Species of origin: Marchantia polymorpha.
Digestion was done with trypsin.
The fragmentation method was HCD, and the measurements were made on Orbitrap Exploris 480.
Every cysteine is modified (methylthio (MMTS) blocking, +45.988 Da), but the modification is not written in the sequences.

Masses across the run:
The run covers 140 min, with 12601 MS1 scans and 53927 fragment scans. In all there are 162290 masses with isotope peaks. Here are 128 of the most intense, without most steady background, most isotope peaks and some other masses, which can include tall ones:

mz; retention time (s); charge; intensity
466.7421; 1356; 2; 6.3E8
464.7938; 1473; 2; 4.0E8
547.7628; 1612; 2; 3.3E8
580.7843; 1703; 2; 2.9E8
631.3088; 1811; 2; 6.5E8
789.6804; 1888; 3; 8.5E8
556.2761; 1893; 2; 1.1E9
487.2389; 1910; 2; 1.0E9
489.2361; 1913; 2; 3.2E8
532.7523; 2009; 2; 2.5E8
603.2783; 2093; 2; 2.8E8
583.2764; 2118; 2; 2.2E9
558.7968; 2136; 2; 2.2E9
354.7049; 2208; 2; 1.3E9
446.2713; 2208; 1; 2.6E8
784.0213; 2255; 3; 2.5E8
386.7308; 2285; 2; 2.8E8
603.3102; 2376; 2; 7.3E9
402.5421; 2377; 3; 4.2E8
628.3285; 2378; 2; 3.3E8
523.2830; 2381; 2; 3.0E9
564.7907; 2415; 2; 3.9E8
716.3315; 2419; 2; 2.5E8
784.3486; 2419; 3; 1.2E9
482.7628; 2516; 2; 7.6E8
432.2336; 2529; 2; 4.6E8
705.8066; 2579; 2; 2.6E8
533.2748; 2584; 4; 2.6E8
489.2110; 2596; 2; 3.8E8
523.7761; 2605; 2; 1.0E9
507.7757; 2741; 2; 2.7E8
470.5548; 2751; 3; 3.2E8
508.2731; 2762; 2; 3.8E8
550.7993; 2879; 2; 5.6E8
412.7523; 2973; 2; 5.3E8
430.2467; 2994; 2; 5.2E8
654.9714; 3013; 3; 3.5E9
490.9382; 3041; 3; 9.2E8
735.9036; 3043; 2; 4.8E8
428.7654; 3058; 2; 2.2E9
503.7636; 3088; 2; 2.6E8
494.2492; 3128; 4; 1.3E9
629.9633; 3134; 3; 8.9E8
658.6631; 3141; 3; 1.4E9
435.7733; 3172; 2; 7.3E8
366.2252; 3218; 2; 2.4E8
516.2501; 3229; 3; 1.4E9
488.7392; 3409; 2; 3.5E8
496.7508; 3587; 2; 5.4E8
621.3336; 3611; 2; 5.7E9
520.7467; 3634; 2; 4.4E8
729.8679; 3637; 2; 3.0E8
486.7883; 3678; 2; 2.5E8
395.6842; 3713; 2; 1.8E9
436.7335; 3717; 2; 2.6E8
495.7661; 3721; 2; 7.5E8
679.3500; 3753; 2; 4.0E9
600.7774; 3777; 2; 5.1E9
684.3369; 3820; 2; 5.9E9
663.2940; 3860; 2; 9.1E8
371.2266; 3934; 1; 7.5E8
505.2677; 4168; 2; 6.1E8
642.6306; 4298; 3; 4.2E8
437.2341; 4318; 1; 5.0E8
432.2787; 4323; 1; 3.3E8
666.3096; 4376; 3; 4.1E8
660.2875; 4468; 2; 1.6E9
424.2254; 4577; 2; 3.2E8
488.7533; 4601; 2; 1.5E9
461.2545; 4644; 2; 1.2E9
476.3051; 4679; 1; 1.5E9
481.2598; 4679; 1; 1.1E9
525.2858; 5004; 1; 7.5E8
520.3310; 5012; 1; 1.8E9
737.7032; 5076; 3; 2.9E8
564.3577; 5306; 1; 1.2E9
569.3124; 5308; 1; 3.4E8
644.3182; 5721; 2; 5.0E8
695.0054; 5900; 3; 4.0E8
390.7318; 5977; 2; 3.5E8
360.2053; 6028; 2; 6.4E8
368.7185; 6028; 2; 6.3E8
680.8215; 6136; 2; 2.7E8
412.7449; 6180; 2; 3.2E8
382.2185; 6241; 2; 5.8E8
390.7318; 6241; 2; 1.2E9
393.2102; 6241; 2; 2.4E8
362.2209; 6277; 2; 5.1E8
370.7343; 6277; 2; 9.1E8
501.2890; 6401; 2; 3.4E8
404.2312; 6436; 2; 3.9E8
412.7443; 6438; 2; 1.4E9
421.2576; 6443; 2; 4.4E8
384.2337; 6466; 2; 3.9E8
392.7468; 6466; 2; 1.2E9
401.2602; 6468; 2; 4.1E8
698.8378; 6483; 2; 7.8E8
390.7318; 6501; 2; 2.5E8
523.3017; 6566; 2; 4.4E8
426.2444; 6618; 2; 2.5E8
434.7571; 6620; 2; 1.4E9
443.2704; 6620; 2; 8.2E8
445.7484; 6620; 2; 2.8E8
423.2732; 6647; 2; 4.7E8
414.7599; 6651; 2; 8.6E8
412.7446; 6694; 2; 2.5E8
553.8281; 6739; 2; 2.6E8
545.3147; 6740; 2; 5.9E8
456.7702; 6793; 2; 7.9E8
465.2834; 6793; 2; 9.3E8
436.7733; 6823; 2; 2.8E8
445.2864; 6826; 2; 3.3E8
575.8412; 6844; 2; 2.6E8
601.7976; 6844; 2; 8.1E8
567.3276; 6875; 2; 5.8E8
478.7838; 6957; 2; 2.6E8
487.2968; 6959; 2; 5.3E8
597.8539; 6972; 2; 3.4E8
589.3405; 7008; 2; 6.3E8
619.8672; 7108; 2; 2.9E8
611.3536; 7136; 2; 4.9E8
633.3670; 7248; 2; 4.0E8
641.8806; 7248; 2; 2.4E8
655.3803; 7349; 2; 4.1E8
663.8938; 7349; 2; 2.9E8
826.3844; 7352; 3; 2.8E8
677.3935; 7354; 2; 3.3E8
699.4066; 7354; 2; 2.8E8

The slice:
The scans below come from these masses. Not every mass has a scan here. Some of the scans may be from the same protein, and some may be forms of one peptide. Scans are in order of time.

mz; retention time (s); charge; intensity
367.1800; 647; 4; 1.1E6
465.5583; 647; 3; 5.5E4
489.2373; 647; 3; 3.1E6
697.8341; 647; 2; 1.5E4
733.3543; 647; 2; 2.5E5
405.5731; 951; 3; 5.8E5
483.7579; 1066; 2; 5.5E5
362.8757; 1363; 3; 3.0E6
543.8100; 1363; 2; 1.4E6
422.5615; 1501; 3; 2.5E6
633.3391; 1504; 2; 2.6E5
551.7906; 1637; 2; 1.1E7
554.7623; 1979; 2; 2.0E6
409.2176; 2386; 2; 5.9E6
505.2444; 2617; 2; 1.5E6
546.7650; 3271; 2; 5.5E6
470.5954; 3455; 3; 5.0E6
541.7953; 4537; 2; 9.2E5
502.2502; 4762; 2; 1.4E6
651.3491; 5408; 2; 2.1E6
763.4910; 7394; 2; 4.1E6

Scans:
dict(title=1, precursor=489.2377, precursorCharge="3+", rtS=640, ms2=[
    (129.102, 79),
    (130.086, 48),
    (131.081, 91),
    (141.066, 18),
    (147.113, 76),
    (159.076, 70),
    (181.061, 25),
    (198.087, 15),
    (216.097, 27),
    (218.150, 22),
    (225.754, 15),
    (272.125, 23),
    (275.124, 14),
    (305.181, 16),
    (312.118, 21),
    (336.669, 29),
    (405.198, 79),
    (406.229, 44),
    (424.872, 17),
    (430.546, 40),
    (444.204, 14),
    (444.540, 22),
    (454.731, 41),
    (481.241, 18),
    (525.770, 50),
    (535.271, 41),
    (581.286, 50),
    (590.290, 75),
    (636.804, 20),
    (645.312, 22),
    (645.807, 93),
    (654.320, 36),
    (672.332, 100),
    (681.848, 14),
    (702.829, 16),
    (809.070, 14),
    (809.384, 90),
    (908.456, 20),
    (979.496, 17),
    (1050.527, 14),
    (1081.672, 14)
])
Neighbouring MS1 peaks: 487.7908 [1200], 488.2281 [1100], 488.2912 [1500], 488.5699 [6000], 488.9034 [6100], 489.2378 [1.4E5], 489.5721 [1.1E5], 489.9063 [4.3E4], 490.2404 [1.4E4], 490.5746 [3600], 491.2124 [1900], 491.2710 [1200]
Top hit: ASQEAAVHHETSAK, almost certain, 99%
Source protein: Uncharacterized protein (AXG93_3256s1110, A0A176VM78)
Fragment matches: 147.113 [y_1], 218.150 [y_2], 305.181 [y_3], 406.229 [y_4], 535.271 [y_5], 672.332 [y_6], 336.669 [y_6++], 809.384 [y_7], 405.198 [y_7++], 908.456 [y_8], 454.731 [y_8++], 979.496 [y_9], 1050.527 [y_10], 525.770 [y_10++], 590.290 [y_11++], 654.320 [y_12++], 159.076 [b_2], 129.102 [y_1-H2O], 130.086 [y_1-NH3], 481.241 [y_9-H2O++], 581.286 [y_11-H2O++], 645.312 [y_12-H2O++], 645.807 [y_12-NH3++], 141.066 [b_2-H2O], 131.081 [a_2], 198.087 [internal SQ-H2O], 216.097 [internal SQ], 272.125 [internal EAA], 275.124 [internal HH]

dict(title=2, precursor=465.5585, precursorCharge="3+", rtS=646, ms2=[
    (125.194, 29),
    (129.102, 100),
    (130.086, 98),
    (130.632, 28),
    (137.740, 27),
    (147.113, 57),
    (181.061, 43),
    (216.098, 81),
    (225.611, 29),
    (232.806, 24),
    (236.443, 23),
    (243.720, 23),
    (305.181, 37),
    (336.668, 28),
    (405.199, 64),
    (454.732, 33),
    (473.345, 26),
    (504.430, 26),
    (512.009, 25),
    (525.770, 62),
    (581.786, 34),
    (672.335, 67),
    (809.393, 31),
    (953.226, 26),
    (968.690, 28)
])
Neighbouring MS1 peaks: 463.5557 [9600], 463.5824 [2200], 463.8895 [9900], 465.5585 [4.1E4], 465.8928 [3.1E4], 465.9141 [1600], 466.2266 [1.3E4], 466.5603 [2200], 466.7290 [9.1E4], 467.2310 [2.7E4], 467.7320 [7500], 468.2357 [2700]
Against scan 1, this peptide measures about 71.04 Da lighter. The two peak together, so the shorter may have broken off the longer in the ion source. Recurring here: that scan's y_1, y_3, y_6, y_6++, y_7, y_7++, y_8++ and y_10++.
Top hit: SQEAAVHHETSAK, almost certain, 99%
Source protein: Uncharacterized protein (AXG93_3256s1110, A0A176VM78)
Fragment matches: 147.113 [y_1], 305.181 [y_3], 672.335 [y_6], 336.668 [y_6++], 809.393 [y_7], 405.199 [y_7++], 454.732 [y_8++], 525.770 [y_10++], 216.098 [b_2], 129.102 [y_1-H2O], 130.086 [y_1-NH3]

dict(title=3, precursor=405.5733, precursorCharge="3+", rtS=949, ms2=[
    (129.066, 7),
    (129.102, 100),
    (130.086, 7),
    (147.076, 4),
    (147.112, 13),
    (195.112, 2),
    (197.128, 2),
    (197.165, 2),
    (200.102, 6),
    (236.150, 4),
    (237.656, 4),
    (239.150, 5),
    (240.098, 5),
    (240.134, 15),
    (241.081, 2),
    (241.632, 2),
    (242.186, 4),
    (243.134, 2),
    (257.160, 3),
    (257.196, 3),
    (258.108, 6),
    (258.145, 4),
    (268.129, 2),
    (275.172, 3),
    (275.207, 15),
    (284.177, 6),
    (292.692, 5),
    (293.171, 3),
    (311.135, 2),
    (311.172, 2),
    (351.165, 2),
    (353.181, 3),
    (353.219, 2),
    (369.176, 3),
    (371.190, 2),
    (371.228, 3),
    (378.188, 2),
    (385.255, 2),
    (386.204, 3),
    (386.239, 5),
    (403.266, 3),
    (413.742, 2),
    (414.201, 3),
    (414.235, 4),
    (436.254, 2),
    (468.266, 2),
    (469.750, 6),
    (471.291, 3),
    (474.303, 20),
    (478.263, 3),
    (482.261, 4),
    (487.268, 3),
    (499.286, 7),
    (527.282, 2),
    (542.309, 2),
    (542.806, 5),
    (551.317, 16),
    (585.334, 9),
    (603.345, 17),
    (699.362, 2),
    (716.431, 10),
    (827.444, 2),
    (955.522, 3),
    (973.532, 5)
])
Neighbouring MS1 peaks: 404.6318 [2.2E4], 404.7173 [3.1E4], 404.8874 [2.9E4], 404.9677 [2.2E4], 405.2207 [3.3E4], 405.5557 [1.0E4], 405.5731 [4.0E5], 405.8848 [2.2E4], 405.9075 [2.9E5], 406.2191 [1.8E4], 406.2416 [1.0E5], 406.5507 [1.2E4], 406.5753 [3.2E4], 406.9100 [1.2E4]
Top hit: LKEQLEAQKK, almost certain, 99%
Source protein: Uncharacterized protein (AXG93_3256s1110, A0A176VM78)
Fragment matches: 147.112 [y_1], 275.207 [y_2], 403.266 [y_3], 474.303 [y_4], 237.656 [y_4++], 603.345 [y_5], 716.431 [y_6], 973.532 [y_8], 487.268 [y_8++], 551.317 [y_9++], 242.186 [b_2], 371.228 [b_3], 499.286 [b_4], 129.102 [y_1-H2O], 130.086 [y_1-NH3], 257.196 [y_2-H2O], 385.255 [y_3-H2O], 386.239 [y_3-NH3], 585.334 [y_5-H2O], 293.171 [y_5-H2O++], 413.742 [y_7-H2O++], 414.235 [y_7-NH3++], 955.522 [y_8-H2O], 478.263 [y_8-H2O++], 542.309 [y_9-H2O++], 542.806 [y_9-NH3++], 353.219 [b_3-H2O], 482.261 [b_4-NH3], 241.632 [b_4-NH3++], 471.291 [a_4], 200.102 [internal AQ], 240.098 [internal EQ-H2O], 240.134 [internal KE-H2O], 243.134 [internal LE], 257.160 [internal QK], 258.108 [internal EQ], 258.145 [internal KE], 353.181 [internal EQL-H2O], 371.190 [internal EQL], 386.204 [internal KEQ]

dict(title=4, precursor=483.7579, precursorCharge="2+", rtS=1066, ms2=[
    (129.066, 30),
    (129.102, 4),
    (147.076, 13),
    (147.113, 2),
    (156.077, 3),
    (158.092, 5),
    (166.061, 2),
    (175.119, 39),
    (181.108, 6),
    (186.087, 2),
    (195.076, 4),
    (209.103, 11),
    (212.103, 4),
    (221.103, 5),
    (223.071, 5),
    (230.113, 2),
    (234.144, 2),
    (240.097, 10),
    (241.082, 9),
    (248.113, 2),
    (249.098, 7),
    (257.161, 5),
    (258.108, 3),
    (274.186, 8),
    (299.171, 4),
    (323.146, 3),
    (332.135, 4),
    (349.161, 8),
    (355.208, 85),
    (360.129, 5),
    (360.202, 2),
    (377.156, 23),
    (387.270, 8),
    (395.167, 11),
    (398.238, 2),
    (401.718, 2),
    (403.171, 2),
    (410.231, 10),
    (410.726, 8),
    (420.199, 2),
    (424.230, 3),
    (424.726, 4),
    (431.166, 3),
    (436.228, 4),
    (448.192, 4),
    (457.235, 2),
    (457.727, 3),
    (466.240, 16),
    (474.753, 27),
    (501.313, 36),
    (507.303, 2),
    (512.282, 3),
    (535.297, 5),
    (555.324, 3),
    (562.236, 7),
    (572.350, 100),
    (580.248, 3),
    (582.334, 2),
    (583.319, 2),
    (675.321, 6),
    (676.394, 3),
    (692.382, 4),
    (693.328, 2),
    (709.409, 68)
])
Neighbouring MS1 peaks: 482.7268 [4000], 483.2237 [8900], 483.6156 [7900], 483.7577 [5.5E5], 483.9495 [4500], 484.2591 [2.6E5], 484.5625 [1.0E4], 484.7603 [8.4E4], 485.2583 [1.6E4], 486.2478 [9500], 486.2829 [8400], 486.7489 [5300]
Top hit: EQHANLVR, almost certain, 99%
Source protein: Uncharacterized protein (AXG93_3256s1110, A0A176VM78)
Fragment matches: 175.119 [y_1], 274.186 [y_2], 387.270 [y_3], 501.313 [y_4], 572.350 [y_5], 709.409 [y_6], 355.208 [y_6++], 258.108 [b_2], 395.167 [b_3], 580.248 [b_5], 693.328 [b_6], 158.092 [y_1-NH3], 257.161 [y_2-NH3], 555.324 [y_5-NH3], 692.382 [y_6-NH3], 410.726 [y_7-NH3++], 240.097 [b_2-H2O], 241.082 [b_2-NH3], 377.156 [b_3-H2O], 448.192 [b_4-H2O], 562.236 [b_5-H2O], 675.321 [b_6-H2O], 230.113 [a_2], 474.753 [prec-H2O++], 181.108 [internal HA-CO], 186.087 [internal AN], 209.103 [internal HA], 299.171 [internal ANL], 323.146 [internal HAN], 398.238 [internal ANLV], 436.228 [internal HANL]

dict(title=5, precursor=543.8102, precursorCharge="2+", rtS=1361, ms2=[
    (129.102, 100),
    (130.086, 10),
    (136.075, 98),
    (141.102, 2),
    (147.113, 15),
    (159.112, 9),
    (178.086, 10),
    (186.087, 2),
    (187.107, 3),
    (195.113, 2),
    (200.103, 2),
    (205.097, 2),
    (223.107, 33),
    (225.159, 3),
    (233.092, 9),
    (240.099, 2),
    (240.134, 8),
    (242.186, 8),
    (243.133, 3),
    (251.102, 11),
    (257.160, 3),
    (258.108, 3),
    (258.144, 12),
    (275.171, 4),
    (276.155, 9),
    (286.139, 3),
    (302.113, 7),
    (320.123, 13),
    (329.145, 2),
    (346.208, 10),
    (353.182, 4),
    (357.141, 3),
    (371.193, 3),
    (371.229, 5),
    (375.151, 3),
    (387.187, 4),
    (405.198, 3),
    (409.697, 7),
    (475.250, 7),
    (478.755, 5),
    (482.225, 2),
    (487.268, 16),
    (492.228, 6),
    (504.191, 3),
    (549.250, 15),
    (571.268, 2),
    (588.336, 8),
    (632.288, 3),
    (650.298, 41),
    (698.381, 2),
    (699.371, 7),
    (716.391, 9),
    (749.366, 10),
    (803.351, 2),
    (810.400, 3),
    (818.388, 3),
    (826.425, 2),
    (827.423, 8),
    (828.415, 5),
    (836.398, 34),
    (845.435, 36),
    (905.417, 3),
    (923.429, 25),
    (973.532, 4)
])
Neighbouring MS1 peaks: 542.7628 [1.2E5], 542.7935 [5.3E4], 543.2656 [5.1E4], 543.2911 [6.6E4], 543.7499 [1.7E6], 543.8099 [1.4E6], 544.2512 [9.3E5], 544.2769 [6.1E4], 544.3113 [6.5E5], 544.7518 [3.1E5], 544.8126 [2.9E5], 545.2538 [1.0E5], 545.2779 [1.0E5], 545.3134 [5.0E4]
Compared with scan 3, this peptide measures about 128.09 Da lighter. The peaks in common include scan 3's b_2, b_3 and y_1. Shifted by that mass: scan 3's y_3 to 275.171 (y_2 here), y_4 to 346.208 (y_3 here), y_5 to 475.250 (y_4 here), y_6 to 588.336 (y_5 here), y_8 to 845.435 (y_7 here).
Top hit: LKEQLEAQK, almost certain, 99%
Source protein: Uncharacterized protein (AXG93_3256s1110, A0A176VM78)
Fragment matches: 147.113 [y_1], 275.171 [y_2], 346.208 [y_3], 475.250 [y_4], 588.336 [y_5], 716.391 [y_6], 845.435 [y_7], 973.532 [y_8], 487.268 [y_8++], 242.186 [b_2], 371.229 [b_3], 129.102 [y_1-H2O], 130.086 [y_1-NH3], 257.160 [y_2-H2O], 258.144 [y_2-NH3], 698.381 [y_6-H2O], 699.371 [y_6-NH3], 827.423 [y_7-H2O], 828.415 [y_7-NH3], 478.755 [y_8-NH3++], 225.159 [b_2-NH3], 329.145 [internal EAQ], 353.182 [internal EQL-H2O], 371.193 [internal EQL]
Further peaks fit a co-eluting peptide: YSSVTGSEEK, charge 2, m/z 543.75; its peaks: 251.102 [b_2], 276.155 [y_2], 405.198 [y_3], 492.228 [y_4], 549.250 [y_5], 650.298 [y_6], 749.366 [y_7], 836.398 [y_8], 923.429 [y_9]

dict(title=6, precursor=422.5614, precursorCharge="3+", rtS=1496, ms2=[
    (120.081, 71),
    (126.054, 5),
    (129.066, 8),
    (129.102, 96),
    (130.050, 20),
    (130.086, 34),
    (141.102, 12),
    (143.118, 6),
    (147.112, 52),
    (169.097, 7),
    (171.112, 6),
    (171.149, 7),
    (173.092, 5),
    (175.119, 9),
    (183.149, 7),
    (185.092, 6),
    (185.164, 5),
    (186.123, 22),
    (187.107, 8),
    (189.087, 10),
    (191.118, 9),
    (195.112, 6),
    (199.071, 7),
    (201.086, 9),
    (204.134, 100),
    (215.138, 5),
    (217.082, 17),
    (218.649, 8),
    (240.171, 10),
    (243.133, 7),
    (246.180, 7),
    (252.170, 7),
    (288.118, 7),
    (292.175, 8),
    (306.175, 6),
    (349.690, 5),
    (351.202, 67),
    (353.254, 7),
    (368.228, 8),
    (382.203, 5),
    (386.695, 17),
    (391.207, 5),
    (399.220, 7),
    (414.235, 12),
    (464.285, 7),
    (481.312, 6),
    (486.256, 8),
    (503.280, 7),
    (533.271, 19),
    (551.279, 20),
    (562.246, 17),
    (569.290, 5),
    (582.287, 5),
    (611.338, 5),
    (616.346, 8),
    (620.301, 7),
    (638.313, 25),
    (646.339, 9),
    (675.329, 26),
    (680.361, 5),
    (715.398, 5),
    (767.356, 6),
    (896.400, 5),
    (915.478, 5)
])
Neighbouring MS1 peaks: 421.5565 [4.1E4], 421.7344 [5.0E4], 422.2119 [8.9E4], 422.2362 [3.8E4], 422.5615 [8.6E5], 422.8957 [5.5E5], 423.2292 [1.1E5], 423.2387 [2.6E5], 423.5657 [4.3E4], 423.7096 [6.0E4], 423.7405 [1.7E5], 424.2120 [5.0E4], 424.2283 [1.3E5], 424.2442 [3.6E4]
Top hit: KKLEESEAFGK, almost certain, 99%
Source protein: Uncharacterized protein (AXG93_3256s1110, A0A176VM78)
Fragment matches: 147.112 [y_1], 204.134 [y_2], 351.202 [y_3], 551.279 [y_5], 638.313 [y_6], 767.356 [y_7], 896.400 [y_8], 569.290 [y_10++], 129.102 [b_2++], 715.398 [b_6], 915.478 [b_8], 130.086 [y_1-NH3], 186.123 [y_2-H2O], 187.107 [y_2-NH3], 533.271 [y_5-H2O], 620.301 [y_6-H2O], 240.171 [b_2-NH3], 353.254 [b_3-NH3], 481.312 [b_4-H2O], 611.338 [b_5-NH3], 306.175 [b_5-NH3++], 349.690 [b_6-NH3++], 173.092 [internal EA-CO], 189.087 [internal ES-CO], 199.071 [internal ES-H2O], 201.086 [internal EA], 215.138 [internal LE-CO], 217.082 [internal ES], 243.133 [internal LE], 288.118 [internal SEA], 120.081 [immonium F]

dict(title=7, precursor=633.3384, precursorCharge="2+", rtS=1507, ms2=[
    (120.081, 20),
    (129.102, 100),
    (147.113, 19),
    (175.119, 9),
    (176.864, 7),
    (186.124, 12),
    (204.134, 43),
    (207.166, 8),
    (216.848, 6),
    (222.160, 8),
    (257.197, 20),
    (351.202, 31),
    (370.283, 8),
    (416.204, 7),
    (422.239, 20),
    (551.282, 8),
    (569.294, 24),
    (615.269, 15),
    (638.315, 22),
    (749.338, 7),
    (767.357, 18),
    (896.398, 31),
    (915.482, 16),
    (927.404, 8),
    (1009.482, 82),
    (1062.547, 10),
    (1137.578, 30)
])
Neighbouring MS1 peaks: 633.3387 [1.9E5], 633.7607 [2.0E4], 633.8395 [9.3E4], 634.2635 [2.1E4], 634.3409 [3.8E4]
The same neutral mass as scan 6, at another charge and at about the same time. Recurring here: scan 6's y_1, y_2, y_3, y_5, y_6, y_7, y_8 and y_10++.
Top hit: KKLEESEAFGK, almost certain, 99%
Source protein: Uncharacterized protein (AXG93_3256s1110, A0A176VM78)
Fragment matches: 147.113 [y_1], 204.134 [y_2], 351.202 [y_3], 422.239 [y_4], 551.282 [y_5], 638.315 [y_6], 767.357 [y_7], 896.398 [y_8], 1009.482 [y_9], 1137.578 [y_10], 569.294 [y_10++], 257.197 [b_2], 370.283 [b_3], 915.482 [b_8], 1062.547 [b_9], 129.102 [y_1-H2O], 186.124 [y_2-H2O], 120.081 [immonium F]

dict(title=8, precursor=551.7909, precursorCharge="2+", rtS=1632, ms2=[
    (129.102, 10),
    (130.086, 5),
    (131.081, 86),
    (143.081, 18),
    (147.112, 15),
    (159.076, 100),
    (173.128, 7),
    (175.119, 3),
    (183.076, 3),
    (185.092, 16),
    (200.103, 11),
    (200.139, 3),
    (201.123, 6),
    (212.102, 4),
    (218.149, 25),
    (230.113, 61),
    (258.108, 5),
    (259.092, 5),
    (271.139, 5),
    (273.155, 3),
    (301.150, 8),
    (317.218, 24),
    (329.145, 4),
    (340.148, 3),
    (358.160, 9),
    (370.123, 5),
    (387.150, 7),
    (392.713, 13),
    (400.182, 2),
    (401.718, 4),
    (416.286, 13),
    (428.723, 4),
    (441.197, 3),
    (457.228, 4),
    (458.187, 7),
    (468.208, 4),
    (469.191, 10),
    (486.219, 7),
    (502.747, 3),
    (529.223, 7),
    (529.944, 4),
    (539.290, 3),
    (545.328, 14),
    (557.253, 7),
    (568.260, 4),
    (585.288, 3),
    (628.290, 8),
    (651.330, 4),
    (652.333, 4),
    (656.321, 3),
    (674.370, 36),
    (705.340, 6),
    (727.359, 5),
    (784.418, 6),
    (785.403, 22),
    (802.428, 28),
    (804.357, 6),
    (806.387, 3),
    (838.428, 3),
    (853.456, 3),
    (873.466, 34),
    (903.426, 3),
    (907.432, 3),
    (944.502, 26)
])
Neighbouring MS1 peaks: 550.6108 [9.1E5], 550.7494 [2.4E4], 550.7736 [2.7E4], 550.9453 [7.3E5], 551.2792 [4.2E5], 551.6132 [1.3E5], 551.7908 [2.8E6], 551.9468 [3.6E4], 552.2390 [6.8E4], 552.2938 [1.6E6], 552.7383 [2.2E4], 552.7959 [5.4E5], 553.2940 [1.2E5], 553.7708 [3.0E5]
Top hit: SAAAQEEVVAK, almost certain, 99%
Source protein: Uncharacterized protein (AXG93_3256s1110, A0A176VM78)
Fragment matches: 147.112 [y_1], 218.149 [y_2], 317.218 [y_3], 416.286 [y_4], 545.328 [y_5], 674.370 [y_6], 802.428 [y_7], 401.718 [y_7++], 873.466 [y_8], 944.502 [y_9], 159.076 [b_2], 230.113 [b_3], 301.150 [b_4], 129.102 [y_1-H2O], 130.086 [y_1-NH3], 200.139 [y_2-H2O], 201.123 [y_2-NH3], 784.418 [y_7-H2O], 785.403 [y_7-NH3], 392.713 [y_7-H2O++], 428.723 [y_8-NH3++], 212.102 [b_3-H2O], 131.081 [a_2], 273.155 [a_4], 143.081 [internal AA], 200.103 [internal AQ], 258.108 [internal QE], 259.092 [internal EE], 271.139 [internal AAQ], 329.145 [internal AQE], 340.148 [internal EEV-H2O], 358.160 [internal EEV], 387.150 [internal QEE], 400.182 [internal AAQE], 457.228 [internal EEVV], 458.187 [internal AQEE], 486.219 [internal QEEV]

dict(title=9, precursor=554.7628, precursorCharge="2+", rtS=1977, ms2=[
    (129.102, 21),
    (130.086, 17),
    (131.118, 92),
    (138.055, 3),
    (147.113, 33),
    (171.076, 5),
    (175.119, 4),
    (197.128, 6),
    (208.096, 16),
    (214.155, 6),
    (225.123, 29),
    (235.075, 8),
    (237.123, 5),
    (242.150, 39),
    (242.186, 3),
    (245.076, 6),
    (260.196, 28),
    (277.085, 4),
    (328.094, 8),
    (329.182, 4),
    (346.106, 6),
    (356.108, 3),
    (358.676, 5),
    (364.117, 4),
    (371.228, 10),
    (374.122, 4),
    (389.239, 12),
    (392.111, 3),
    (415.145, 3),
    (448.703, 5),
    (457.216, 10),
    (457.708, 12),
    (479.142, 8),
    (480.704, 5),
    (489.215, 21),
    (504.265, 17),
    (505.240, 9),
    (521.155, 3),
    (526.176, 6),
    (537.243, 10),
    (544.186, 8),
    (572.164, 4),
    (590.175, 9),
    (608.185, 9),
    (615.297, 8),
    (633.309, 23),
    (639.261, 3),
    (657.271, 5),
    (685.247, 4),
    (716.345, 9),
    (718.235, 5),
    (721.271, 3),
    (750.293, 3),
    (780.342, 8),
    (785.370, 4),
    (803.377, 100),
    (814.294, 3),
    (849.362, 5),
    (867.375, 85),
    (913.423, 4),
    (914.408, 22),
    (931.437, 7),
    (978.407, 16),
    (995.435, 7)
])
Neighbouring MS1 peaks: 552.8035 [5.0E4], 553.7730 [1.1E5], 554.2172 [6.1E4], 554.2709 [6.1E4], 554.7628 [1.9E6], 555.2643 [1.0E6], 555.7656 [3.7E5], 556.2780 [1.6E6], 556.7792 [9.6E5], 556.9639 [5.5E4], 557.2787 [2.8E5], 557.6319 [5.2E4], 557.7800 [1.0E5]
Top hit: LQSM[+15.9949]EDELK, almost certain, 99%
Source protein: Uncharacterized protein (AXG93_3256s1110, A0A176VM78)
Fragment matches: 147.113 [y_1], 260.196 [y_2], 389.239 [y_3], 504.265 [y_4], 633.309 [y_5], 780.342 [y_6], 867.375 [y_7], 995.435 [y_8], 242.150 [b_2], 329.182 [b_3], 129.102 [y_1-H2O], 130.086 [y_1-NH3], 242.186 [y_2-H2O], 371.228 [y_3-H2O], 615.297 [y_5-H2O], 716.345 [y_6-CH4SO], 803.377 [y_7-CH4SO], 849.362 [y_7-H2O], 931.437 [y_8-CH4SO], 978.407 [y_8-NH3], 489.215 [y_8-H2O++], 225.123 [b_2-NH3], 214.155 [a_2], 235.075 [internal SM[+15.9949]], 245.076 [internal ED], 277.085 [internal M[+15.9949]E], 346.106 [internal SM[+15.9949]E-H2O], 356.108 [internal EDE-H2O], 364.117 [internal SM[+15.9949]E], 374.122 [internal EDE], 392.111 [internal M[+15.9949]ED], 479.142 [internal SM[+15.9949]ED], 521.155 [internal M[+15.9949]EDE]

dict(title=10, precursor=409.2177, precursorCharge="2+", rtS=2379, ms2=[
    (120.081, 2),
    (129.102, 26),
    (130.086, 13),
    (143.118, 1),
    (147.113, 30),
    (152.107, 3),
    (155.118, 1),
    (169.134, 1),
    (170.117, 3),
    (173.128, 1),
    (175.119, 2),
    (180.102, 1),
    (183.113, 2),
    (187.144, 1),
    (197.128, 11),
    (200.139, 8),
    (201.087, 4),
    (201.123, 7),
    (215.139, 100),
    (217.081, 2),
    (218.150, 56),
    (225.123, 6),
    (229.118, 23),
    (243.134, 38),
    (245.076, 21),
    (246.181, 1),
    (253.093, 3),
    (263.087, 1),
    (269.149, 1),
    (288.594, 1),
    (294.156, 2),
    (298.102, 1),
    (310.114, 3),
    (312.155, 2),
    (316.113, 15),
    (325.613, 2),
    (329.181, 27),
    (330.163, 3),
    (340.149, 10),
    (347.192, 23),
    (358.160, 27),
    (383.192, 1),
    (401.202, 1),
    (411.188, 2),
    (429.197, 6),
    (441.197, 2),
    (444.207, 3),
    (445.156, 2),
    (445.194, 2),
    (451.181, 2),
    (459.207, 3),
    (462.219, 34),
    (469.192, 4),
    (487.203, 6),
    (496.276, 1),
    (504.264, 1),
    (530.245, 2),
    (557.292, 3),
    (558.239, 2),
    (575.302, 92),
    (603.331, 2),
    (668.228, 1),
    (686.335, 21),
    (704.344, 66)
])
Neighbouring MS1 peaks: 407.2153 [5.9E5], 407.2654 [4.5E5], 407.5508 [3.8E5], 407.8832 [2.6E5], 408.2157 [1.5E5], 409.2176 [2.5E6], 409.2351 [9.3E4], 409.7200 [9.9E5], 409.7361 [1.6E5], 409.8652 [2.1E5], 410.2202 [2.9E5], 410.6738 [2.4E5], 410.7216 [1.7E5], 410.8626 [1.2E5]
Top hit: LELDEAK, almost certain, 99%
Source protein: Uncharacterized protein (AXG93_3256s1110, A0A176VM78)
Fragment matches: 147.113 [y_1], 218.150 [y_2], 347.192 [y_3], 462.219 [y_4], 575.302 [y_5], 704.344 [y_6], 243.134 [b_2], 129.102 [y_1-H2O], 130.086 [y_1-NH3], 200.139 [y_2-H2O], 201.123 [y_2-NH3], 329.181 [y_3-H2O], 330.163 [y_3-NH3], 444.207 [y_4-H2O], 445.194 [y_4-NH3], 557.292 [y_5-H2O], 686.335 [y_6-H2O], 225.123 [b_2-H2O], 215.139 [a_2], 201.087 [internal EA], 217.081 [internal DE-CO], 229.118 [internal LD], 245.076 [internal DE], 298.102 [internal DEA-H2O], 316.113 [internal DEA], 340.149 [internal ELD-H2O], 358.160 [internal ELD], 429.197 [internal LDEA], 487.203 [internal ELDE]

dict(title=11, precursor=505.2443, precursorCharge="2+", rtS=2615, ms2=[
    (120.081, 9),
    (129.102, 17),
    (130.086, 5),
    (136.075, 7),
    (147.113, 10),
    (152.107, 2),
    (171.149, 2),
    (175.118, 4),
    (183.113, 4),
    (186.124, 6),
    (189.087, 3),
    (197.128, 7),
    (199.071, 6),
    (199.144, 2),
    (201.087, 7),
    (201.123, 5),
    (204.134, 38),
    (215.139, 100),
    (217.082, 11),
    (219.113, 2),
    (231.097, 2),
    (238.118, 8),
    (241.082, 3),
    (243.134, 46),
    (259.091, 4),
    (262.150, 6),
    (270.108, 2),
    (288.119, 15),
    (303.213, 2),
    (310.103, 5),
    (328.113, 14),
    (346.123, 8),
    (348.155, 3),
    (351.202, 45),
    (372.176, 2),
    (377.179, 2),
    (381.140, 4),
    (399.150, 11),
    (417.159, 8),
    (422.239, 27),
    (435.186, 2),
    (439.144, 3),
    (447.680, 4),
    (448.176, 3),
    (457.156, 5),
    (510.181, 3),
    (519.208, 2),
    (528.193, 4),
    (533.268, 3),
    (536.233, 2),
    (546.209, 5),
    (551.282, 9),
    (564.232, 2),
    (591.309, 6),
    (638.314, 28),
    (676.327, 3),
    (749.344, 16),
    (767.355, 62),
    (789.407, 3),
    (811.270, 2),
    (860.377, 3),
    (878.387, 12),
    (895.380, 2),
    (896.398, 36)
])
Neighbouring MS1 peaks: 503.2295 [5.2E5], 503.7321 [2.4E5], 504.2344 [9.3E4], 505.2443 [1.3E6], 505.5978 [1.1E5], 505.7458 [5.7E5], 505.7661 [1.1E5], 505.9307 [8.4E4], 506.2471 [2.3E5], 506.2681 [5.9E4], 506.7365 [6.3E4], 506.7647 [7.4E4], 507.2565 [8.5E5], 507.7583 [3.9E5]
Relative to scan 7, this peptide measures about 256.19 Da lighter. The peaks in common include scan 7's y_1, y_2, y_3, y_4, y_5, y_6, y_7 and y_8.
Top hit: LEESEAFGK, almost certain, 99%
Source protein: Uncharacterized protein (AXG93_3256s1110, A0A176VM78)
Fragment matches: 147.113 [y_1], 204.134 [y_2], 351.202 [y_3], 422.239 [y_4], 551.282 [y_5], 638.314 [y_6], 767.355 [y_7], 896.398 [y_8], 243.134 [b_2], 372.176 [b_3], 129.102 [y_1-H2O], 130.086 [y_1-NH3], 186.124 [y_2-H2O], 533.268 [y_5-H2O], 749.344 [y_7-H2O], 878.387 [y_8-H2O], 215.139 [a_2], 189.087 [internal ES-CO], 199.071 [internal ES-H2O], 201.087 [internal EA], 217.082 [internal ES], 219.113 [internal AF], 231.097 [internal EE-CO], 241.082 [internal EE-H2O], 259.091 [internal EE], 270.108 [internal SEA-H2O], 288.119 [internal SEA], 328.113 [internal EES-H2O], 346.123 [internal EES], 348.155 [internal EAF], 417.159 [internal ESEA], 435.186 [internal SEAF], 120.081 [immonium F]

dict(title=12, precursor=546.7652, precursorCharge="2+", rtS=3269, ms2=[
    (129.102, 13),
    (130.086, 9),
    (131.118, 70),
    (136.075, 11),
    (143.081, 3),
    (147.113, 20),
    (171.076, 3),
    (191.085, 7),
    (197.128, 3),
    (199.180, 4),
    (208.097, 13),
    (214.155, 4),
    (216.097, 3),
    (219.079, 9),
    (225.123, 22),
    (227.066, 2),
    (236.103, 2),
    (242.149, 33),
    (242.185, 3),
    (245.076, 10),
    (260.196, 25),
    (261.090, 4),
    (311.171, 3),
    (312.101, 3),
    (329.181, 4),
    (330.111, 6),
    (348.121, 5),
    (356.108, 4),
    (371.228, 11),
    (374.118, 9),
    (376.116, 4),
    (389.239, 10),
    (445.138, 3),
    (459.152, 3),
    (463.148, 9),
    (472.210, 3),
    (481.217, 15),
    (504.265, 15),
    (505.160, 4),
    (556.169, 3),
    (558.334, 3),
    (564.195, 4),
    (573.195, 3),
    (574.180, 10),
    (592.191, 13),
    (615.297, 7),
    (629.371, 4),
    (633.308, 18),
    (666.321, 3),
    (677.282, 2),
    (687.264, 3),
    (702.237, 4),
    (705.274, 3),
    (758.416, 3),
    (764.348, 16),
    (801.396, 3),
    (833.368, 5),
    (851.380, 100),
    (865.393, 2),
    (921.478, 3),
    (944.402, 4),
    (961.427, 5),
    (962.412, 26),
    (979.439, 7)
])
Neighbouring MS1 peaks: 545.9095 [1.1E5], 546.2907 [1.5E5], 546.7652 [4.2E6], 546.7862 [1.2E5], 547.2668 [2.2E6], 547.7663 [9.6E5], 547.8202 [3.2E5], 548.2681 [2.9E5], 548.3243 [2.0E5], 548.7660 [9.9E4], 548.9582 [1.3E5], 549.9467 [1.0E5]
Relative to scan 9, this peptide measures about 16.00 Da lighter. The peaks in common include that scan's b_2, b_3, y_1, y_2, y_3, y_4 and y_5. Shifted by that mass: that scan's y_6 to 764.348, y_7 to 851.380, y_8 to 979.439.
Top hit: LQSMEDELK, almost certain, 99%
Source protein: Uncharacterized protein (AXG93_3256s1110, A0A176VM78)
Fragment matches: 147.113 [y_1], 260.196 [y_2], 389.239 [y_3], 504.265 [y_4], 633.308 [y_5], 764.348 [y_6], 851.380 [y_7], 979.439 [y_8], 242.149 [b_2], 329.181 [b_3], 129.102 [y_1-H2O], 130.086 [y_1-NH3], 242.185 [y_2-H2O], 371.228 [y_3-H2O], 615.297 [y_5-H2O], 833.368 [y_7-H2O], 961.427 [y_8-H2O], 962.412 [y_8-NH3], 481.217 [y_8-H2O++], 225.123 [b_2-NH3], 311.171 [b_3-H2O], 687.264 [b_6-NH3], 214.155 [a_2], 191.085 [internal SM-CO], 216.097 [internal QS], 219.079 [internal SM], 227.066 [internal ED-H2O], 245.076 [internal ED], 261.090 [internal ME], 330.111 [internal SME-H2O], 348.121 [internal SME], 356.108 [internal EDE-H2O], 374.118 [internal EDE], 376.116 [internal MED], 463.148 [internal SMED], 505.160 [internal MEDE]
Further peaks fit a co-eluting peptide: VAYEAALQAR, charge 2, m/z 546.29; its peaks: 558.334 [y_5], 629.371 [y_6], 758.416 [y_7], 921.478 [y_8]

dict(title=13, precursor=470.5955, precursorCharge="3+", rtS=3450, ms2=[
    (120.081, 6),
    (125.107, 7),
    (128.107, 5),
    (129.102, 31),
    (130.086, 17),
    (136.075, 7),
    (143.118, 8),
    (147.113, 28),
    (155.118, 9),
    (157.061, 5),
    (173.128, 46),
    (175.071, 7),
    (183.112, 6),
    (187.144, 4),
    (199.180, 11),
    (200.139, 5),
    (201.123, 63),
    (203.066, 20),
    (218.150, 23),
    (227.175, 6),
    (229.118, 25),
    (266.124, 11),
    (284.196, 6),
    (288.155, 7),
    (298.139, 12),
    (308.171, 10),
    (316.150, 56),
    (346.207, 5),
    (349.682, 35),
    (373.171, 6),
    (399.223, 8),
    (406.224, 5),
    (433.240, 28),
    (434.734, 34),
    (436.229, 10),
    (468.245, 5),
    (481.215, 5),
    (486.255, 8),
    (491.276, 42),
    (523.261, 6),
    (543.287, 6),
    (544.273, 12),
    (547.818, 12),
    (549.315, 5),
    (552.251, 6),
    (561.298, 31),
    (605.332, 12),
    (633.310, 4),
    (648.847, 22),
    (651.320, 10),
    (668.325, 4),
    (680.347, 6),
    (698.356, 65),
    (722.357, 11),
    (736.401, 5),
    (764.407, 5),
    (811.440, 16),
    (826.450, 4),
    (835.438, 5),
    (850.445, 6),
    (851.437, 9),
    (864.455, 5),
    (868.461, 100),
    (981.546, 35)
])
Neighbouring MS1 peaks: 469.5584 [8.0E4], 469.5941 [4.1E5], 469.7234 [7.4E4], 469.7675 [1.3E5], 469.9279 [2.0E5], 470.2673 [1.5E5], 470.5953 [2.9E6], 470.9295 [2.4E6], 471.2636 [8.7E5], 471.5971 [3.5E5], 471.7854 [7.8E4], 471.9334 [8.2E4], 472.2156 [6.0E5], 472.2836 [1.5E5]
Top hit: LSDLLGLHQSQAK, almost certain, 99%
Source protein: Uncharacterized protein (AXG93_3256s1110, A0A176VM78)
Fragment matches: 147.113 [y_1], 218.150 [y_2], 346.207 [y_3], 433.240 [y_4], 561.298 [y_5], 698.356 [y_6], 349.682 [y_6++], 811.440 [y_7], 406.224 [y_7++], 868.461 [y_8], 434.734 [y_8++], 981.546 [y_9], 491.276 [y_9++], 547.818 [y_10++], 605.332 [y_11++], 648.847 [y_12++], 201.123 [b_2], 316.150 [b_3], 129.102 [y_1-H2O], 130.086 [y_1-NH3], 200.139 [y_2-H2O], 543.287 [y_5-H2O], 544.273 [y_5-NH3], 680.347 [y_6-H2O], 850.445 [y_8-H2O], 851.437 [y_8-NH3], 183.112 [b_2-H2O], 298.139 [b_3-H2O], 173.128 [a_2], 288.155 [a_3], 175.071 [internal SD-CO], 199.180 [internal LL-CO], 203.066 [internal SD], 227.175 [internal LL], 229.118 [internal DL], 266.124 [internal HQ], 284.196 [internal LLG], 308.171 [internal GLH], 399.223 [internal DLLG], 436.229 [internal GLHQ], 481.215 [internal HQSQ]

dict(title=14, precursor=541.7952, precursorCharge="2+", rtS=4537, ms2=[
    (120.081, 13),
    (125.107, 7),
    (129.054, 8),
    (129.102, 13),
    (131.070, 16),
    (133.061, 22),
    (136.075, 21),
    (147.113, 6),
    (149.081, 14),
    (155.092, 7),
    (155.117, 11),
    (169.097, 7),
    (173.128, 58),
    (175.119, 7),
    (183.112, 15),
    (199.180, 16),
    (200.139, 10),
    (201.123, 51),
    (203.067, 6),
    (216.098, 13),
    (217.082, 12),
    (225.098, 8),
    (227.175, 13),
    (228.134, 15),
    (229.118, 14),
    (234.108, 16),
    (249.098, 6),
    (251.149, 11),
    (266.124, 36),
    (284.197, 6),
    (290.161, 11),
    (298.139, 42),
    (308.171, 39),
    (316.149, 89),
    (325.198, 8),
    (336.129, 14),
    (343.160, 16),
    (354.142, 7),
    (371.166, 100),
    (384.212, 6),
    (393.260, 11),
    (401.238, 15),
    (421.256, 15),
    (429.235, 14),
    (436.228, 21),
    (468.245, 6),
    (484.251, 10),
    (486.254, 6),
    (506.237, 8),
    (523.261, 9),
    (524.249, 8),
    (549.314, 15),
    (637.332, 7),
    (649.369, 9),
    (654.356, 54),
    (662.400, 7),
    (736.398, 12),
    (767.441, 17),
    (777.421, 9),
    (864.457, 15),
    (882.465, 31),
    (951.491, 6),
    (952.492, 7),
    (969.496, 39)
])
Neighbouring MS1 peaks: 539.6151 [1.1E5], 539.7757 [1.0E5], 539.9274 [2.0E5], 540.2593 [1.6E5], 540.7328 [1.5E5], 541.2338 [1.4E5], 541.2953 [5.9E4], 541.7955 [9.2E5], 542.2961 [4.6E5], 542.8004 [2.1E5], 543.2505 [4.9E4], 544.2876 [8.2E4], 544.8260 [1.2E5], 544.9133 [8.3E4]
Against scan 13, the neutral mass is about 327.19 Da lighter. The peaks in common include scan 13's b_2 and b_3. Shifted by that mass: that scan's y_5 to 234.108 (y_2 here), y_6 to 371.166 (y_3 here), y_7 to 484.251 (y_4 here), y_9 to 654.356 (y_6 here).
Top hit: LSDLLGLHQS, almost certain, 99%
Source protein: Uncharacterized protein (AXG93_3256s1110, A0A176VM78)
Fragment matches: 234.108 [y_2], 371.166 [y_3], 484.251 [y_4], 654.356 [y_6], 767.441 [y_7], 882.465 [y_8], 969.496 [y_9], 201.123 [b_2], 316.149 [b_3], 429.235 [b_4], 216.098 [y_2-H2O], 217.082 [y_2-NH3], 354.142 [y_3-NH3], 523.261 [y_5-H2O], 524.249 [y_5-NH3], 637.332 [y_6-NH3], 864.457 [y_8-H2O], 951.491 [y_9-H2O], 183.112 [b_2-H2O], 298.139 [b_3-H2O], 173.128 [a_2], 401.238 [a_4], 199.180 [internal LL-CO], 203.067 [internal SD], 227.175 [internal LL], 229.118 [internal DL], 251.149 [internal LH], 266.124 [internal HQ], 284.197 [internal LLG], 308.171 [internal GLH], 421.256 [internal LGLH], 436.228 [internal GLHQ], 952.492 [y_9-H2O iso1]

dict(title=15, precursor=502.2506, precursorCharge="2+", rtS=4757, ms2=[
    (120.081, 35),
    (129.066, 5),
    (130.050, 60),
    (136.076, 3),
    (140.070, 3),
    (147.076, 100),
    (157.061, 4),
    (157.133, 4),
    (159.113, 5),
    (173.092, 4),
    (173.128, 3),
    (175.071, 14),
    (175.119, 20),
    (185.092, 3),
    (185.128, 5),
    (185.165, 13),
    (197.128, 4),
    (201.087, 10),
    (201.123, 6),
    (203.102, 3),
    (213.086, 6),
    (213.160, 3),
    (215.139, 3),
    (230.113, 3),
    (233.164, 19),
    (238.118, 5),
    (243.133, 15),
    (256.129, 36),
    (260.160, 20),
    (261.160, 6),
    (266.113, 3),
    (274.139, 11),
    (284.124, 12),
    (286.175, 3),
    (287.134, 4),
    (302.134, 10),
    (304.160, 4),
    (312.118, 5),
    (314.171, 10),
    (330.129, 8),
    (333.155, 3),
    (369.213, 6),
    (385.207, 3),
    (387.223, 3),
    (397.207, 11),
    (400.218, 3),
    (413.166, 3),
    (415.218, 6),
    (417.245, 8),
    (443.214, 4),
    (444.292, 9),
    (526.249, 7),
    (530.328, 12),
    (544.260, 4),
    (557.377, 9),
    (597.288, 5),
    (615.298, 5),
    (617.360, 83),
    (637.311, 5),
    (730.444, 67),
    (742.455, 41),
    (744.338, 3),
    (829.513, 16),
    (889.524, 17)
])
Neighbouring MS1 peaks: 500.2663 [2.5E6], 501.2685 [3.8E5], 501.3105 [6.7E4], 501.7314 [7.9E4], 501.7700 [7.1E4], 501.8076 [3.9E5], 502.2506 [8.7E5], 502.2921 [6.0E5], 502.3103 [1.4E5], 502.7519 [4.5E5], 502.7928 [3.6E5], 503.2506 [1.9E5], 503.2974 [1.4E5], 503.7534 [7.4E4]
Top hit: ETALEAELQ, almost certain, 99%
Source protein: Uncharacterized protein (AXG93_3256s1110, A0A176VM78)
Fragment matches: 147.076 [y_1], 260.160 [y_2], 302.134 [b_3], 415.218 [b_4], 544.260 [b_5], 615.298 [b_6], 744.338 [b_7], 129.066 [y_1-H2O], 130.050 [y_1-NH3], 243.133 [y_2-NH3], 443.214 [y_4-NH3], 213.086 [b_2-H2O], 284.124 [b_3-H2O], 397.207 [b_4-H2O], 526.249 [b_5-H2O], 597.288 [b_6-H2O], 203.102 [a_2], 274.139 [a_3], 387.223 [a_4], 286.175 [internal TAL], 312.118 [internal EAE-H2O], 314.171 [internal ALE], 330.129 [internal EAE], 385.207 [internal ALEA]

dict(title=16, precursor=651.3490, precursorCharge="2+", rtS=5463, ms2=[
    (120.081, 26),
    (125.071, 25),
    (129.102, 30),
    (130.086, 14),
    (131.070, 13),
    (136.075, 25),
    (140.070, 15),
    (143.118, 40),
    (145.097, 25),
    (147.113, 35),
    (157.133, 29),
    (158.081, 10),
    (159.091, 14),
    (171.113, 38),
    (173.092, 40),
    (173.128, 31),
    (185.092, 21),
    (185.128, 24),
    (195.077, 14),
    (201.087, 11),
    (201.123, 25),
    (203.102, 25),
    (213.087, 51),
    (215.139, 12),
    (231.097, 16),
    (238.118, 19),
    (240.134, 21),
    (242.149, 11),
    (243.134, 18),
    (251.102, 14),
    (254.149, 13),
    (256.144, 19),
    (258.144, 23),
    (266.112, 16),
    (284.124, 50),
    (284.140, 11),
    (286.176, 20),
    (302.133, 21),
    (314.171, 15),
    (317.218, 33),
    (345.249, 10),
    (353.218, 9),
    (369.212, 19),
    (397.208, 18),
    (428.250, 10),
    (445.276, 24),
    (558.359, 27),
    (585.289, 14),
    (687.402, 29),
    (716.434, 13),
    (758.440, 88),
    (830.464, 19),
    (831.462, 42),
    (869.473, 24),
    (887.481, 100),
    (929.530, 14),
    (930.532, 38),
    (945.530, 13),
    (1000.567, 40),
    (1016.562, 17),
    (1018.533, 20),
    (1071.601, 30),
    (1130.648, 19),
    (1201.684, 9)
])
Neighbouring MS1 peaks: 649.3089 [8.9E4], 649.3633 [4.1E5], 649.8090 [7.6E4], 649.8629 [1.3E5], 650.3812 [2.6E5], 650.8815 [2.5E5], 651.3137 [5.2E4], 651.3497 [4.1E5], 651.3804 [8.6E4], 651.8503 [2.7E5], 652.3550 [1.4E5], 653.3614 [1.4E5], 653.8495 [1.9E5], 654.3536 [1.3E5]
Compared with scan 15, the neutral mass is about 298.20 Da heavier. Recurring here: that scan's b_3. Shifted by that mass: scan 15's y_1 to 445.276 (y_4 here), y_2 to 558.359 (y_5 here).
Top hit: ETALEAELQGLK, almost certain, 99%
Source protein: Uncharacterized protein (AXG93_3256s1110, A0A176VM78)
Fragment matches: 147.113 [y_1], 317.218 [y_3], 445.276 [y_4], 558.359 [y_5], 687.402 [y_6], 758.440 [y_7], 887.481 [y_8], 1000.567 [y_9], 1071.601 [y_10], 231.097 [b_2], 302.133 [b_3], 129.102 [y_1-H2O], 130.086 [y_1-NH3], 428.250 [y_4-NH3], 869.473 [y_8-H2O], 213.087 [b_2-H2O], 284.124 [b_3-H2O], 397.208 [b_4-H2O], 203.102 [a_2], 145.097 [internal TA-CO], 157.133 [internal AL-CO], 173.092 [internal TA], 185.128 [internal AL], 201.087 [internal EA], 215.139 [internal LE-CO], 242.149 [internal LQ], 243.134 [internal LE], 286.176 [internal TAL], 314.171 [internal ALE]
Further peaks fit a co-eluting peptide: VASLVDELQVVK, charge 2, m/z 650.38; its peaks: 171.113 [b_2], 258.144 [b_3], 345.249 [y_3], 830.464 [y_7], 929.530 [y_8]

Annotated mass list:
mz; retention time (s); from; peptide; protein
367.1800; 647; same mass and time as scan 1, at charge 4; ASQEAAVHHETSAK; Uncharacterized protein (A0A176VM78)
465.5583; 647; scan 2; SQEAAVHHETSAK; Uncharacterized protein (A0A176VM78)
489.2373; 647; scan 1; ASQEAAVHHETSAK; Uncharacterized protein (A0A176VM78)
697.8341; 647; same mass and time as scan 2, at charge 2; SQEAAVHHETSAK; Uncharacterized protein (A0A176VM78)
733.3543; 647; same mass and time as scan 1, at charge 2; ASQEAAVHHETSAK; Uncharacterized protein (A0A176VM78)
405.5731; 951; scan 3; LKEQLEAQKK; Uncharacterized protein (A0A176VM78)
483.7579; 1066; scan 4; EQHANLVR; Uncharacterized protein (A0A176VM78)
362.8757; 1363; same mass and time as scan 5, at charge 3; LKEQLEAQK; Uncharacterized protein (A0A176VM78)
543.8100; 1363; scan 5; LKEQLEAQK; Uncharacterized protein (A0A176VM78)
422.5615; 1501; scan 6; KKLEESEAFGK; Uncharacterized protein (A0A176VM78)
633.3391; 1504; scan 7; KKLEESEAFGK; Uncharacterized protein (A0A176VM78)
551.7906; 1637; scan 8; SAAAQEEVVAK; Uncharacterized protein (A0A176VM78)
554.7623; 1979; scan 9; LQSM[+15.9949]EDELK; Uncharacterized protein (A0A176VM78)
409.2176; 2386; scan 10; LELDEAK; Uncharacterized protein (A0A176VM78)
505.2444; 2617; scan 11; LEESEAFGK; Uncharacterized protein (A0A176VM78)
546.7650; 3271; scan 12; LQSMEDELK; Uncharacterized protein (A0A176VM78)
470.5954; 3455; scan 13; LSDLLGLHQSQAK; Uncharacterized protein (A0A176VM78)
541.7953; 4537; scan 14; LSDLLGLHQS; Uncharacterized protein (A0A176VM78)
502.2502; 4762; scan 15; ETALEAELQ; Uncharacterized protein (A0A176VM78)
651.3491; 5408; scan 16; ETALEAELQGLK; Uncharacterized protein (A0A176VM78)
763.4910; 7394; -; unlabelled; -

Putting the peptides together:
- Scans 1, 2, 3, 4, 5, 6, 7, 8, 9, 10, 11, 12, 13, 14, 15 and 16: 14 peptides of Uncharacterized protein (AXG93_3256s1110, A0A176VM78). These scans cover residues 825-831, 871-884, 893-905, 939-947, 979-989, 1084-1095, 1124-1131 and 1156-1176 of its 1312 residues.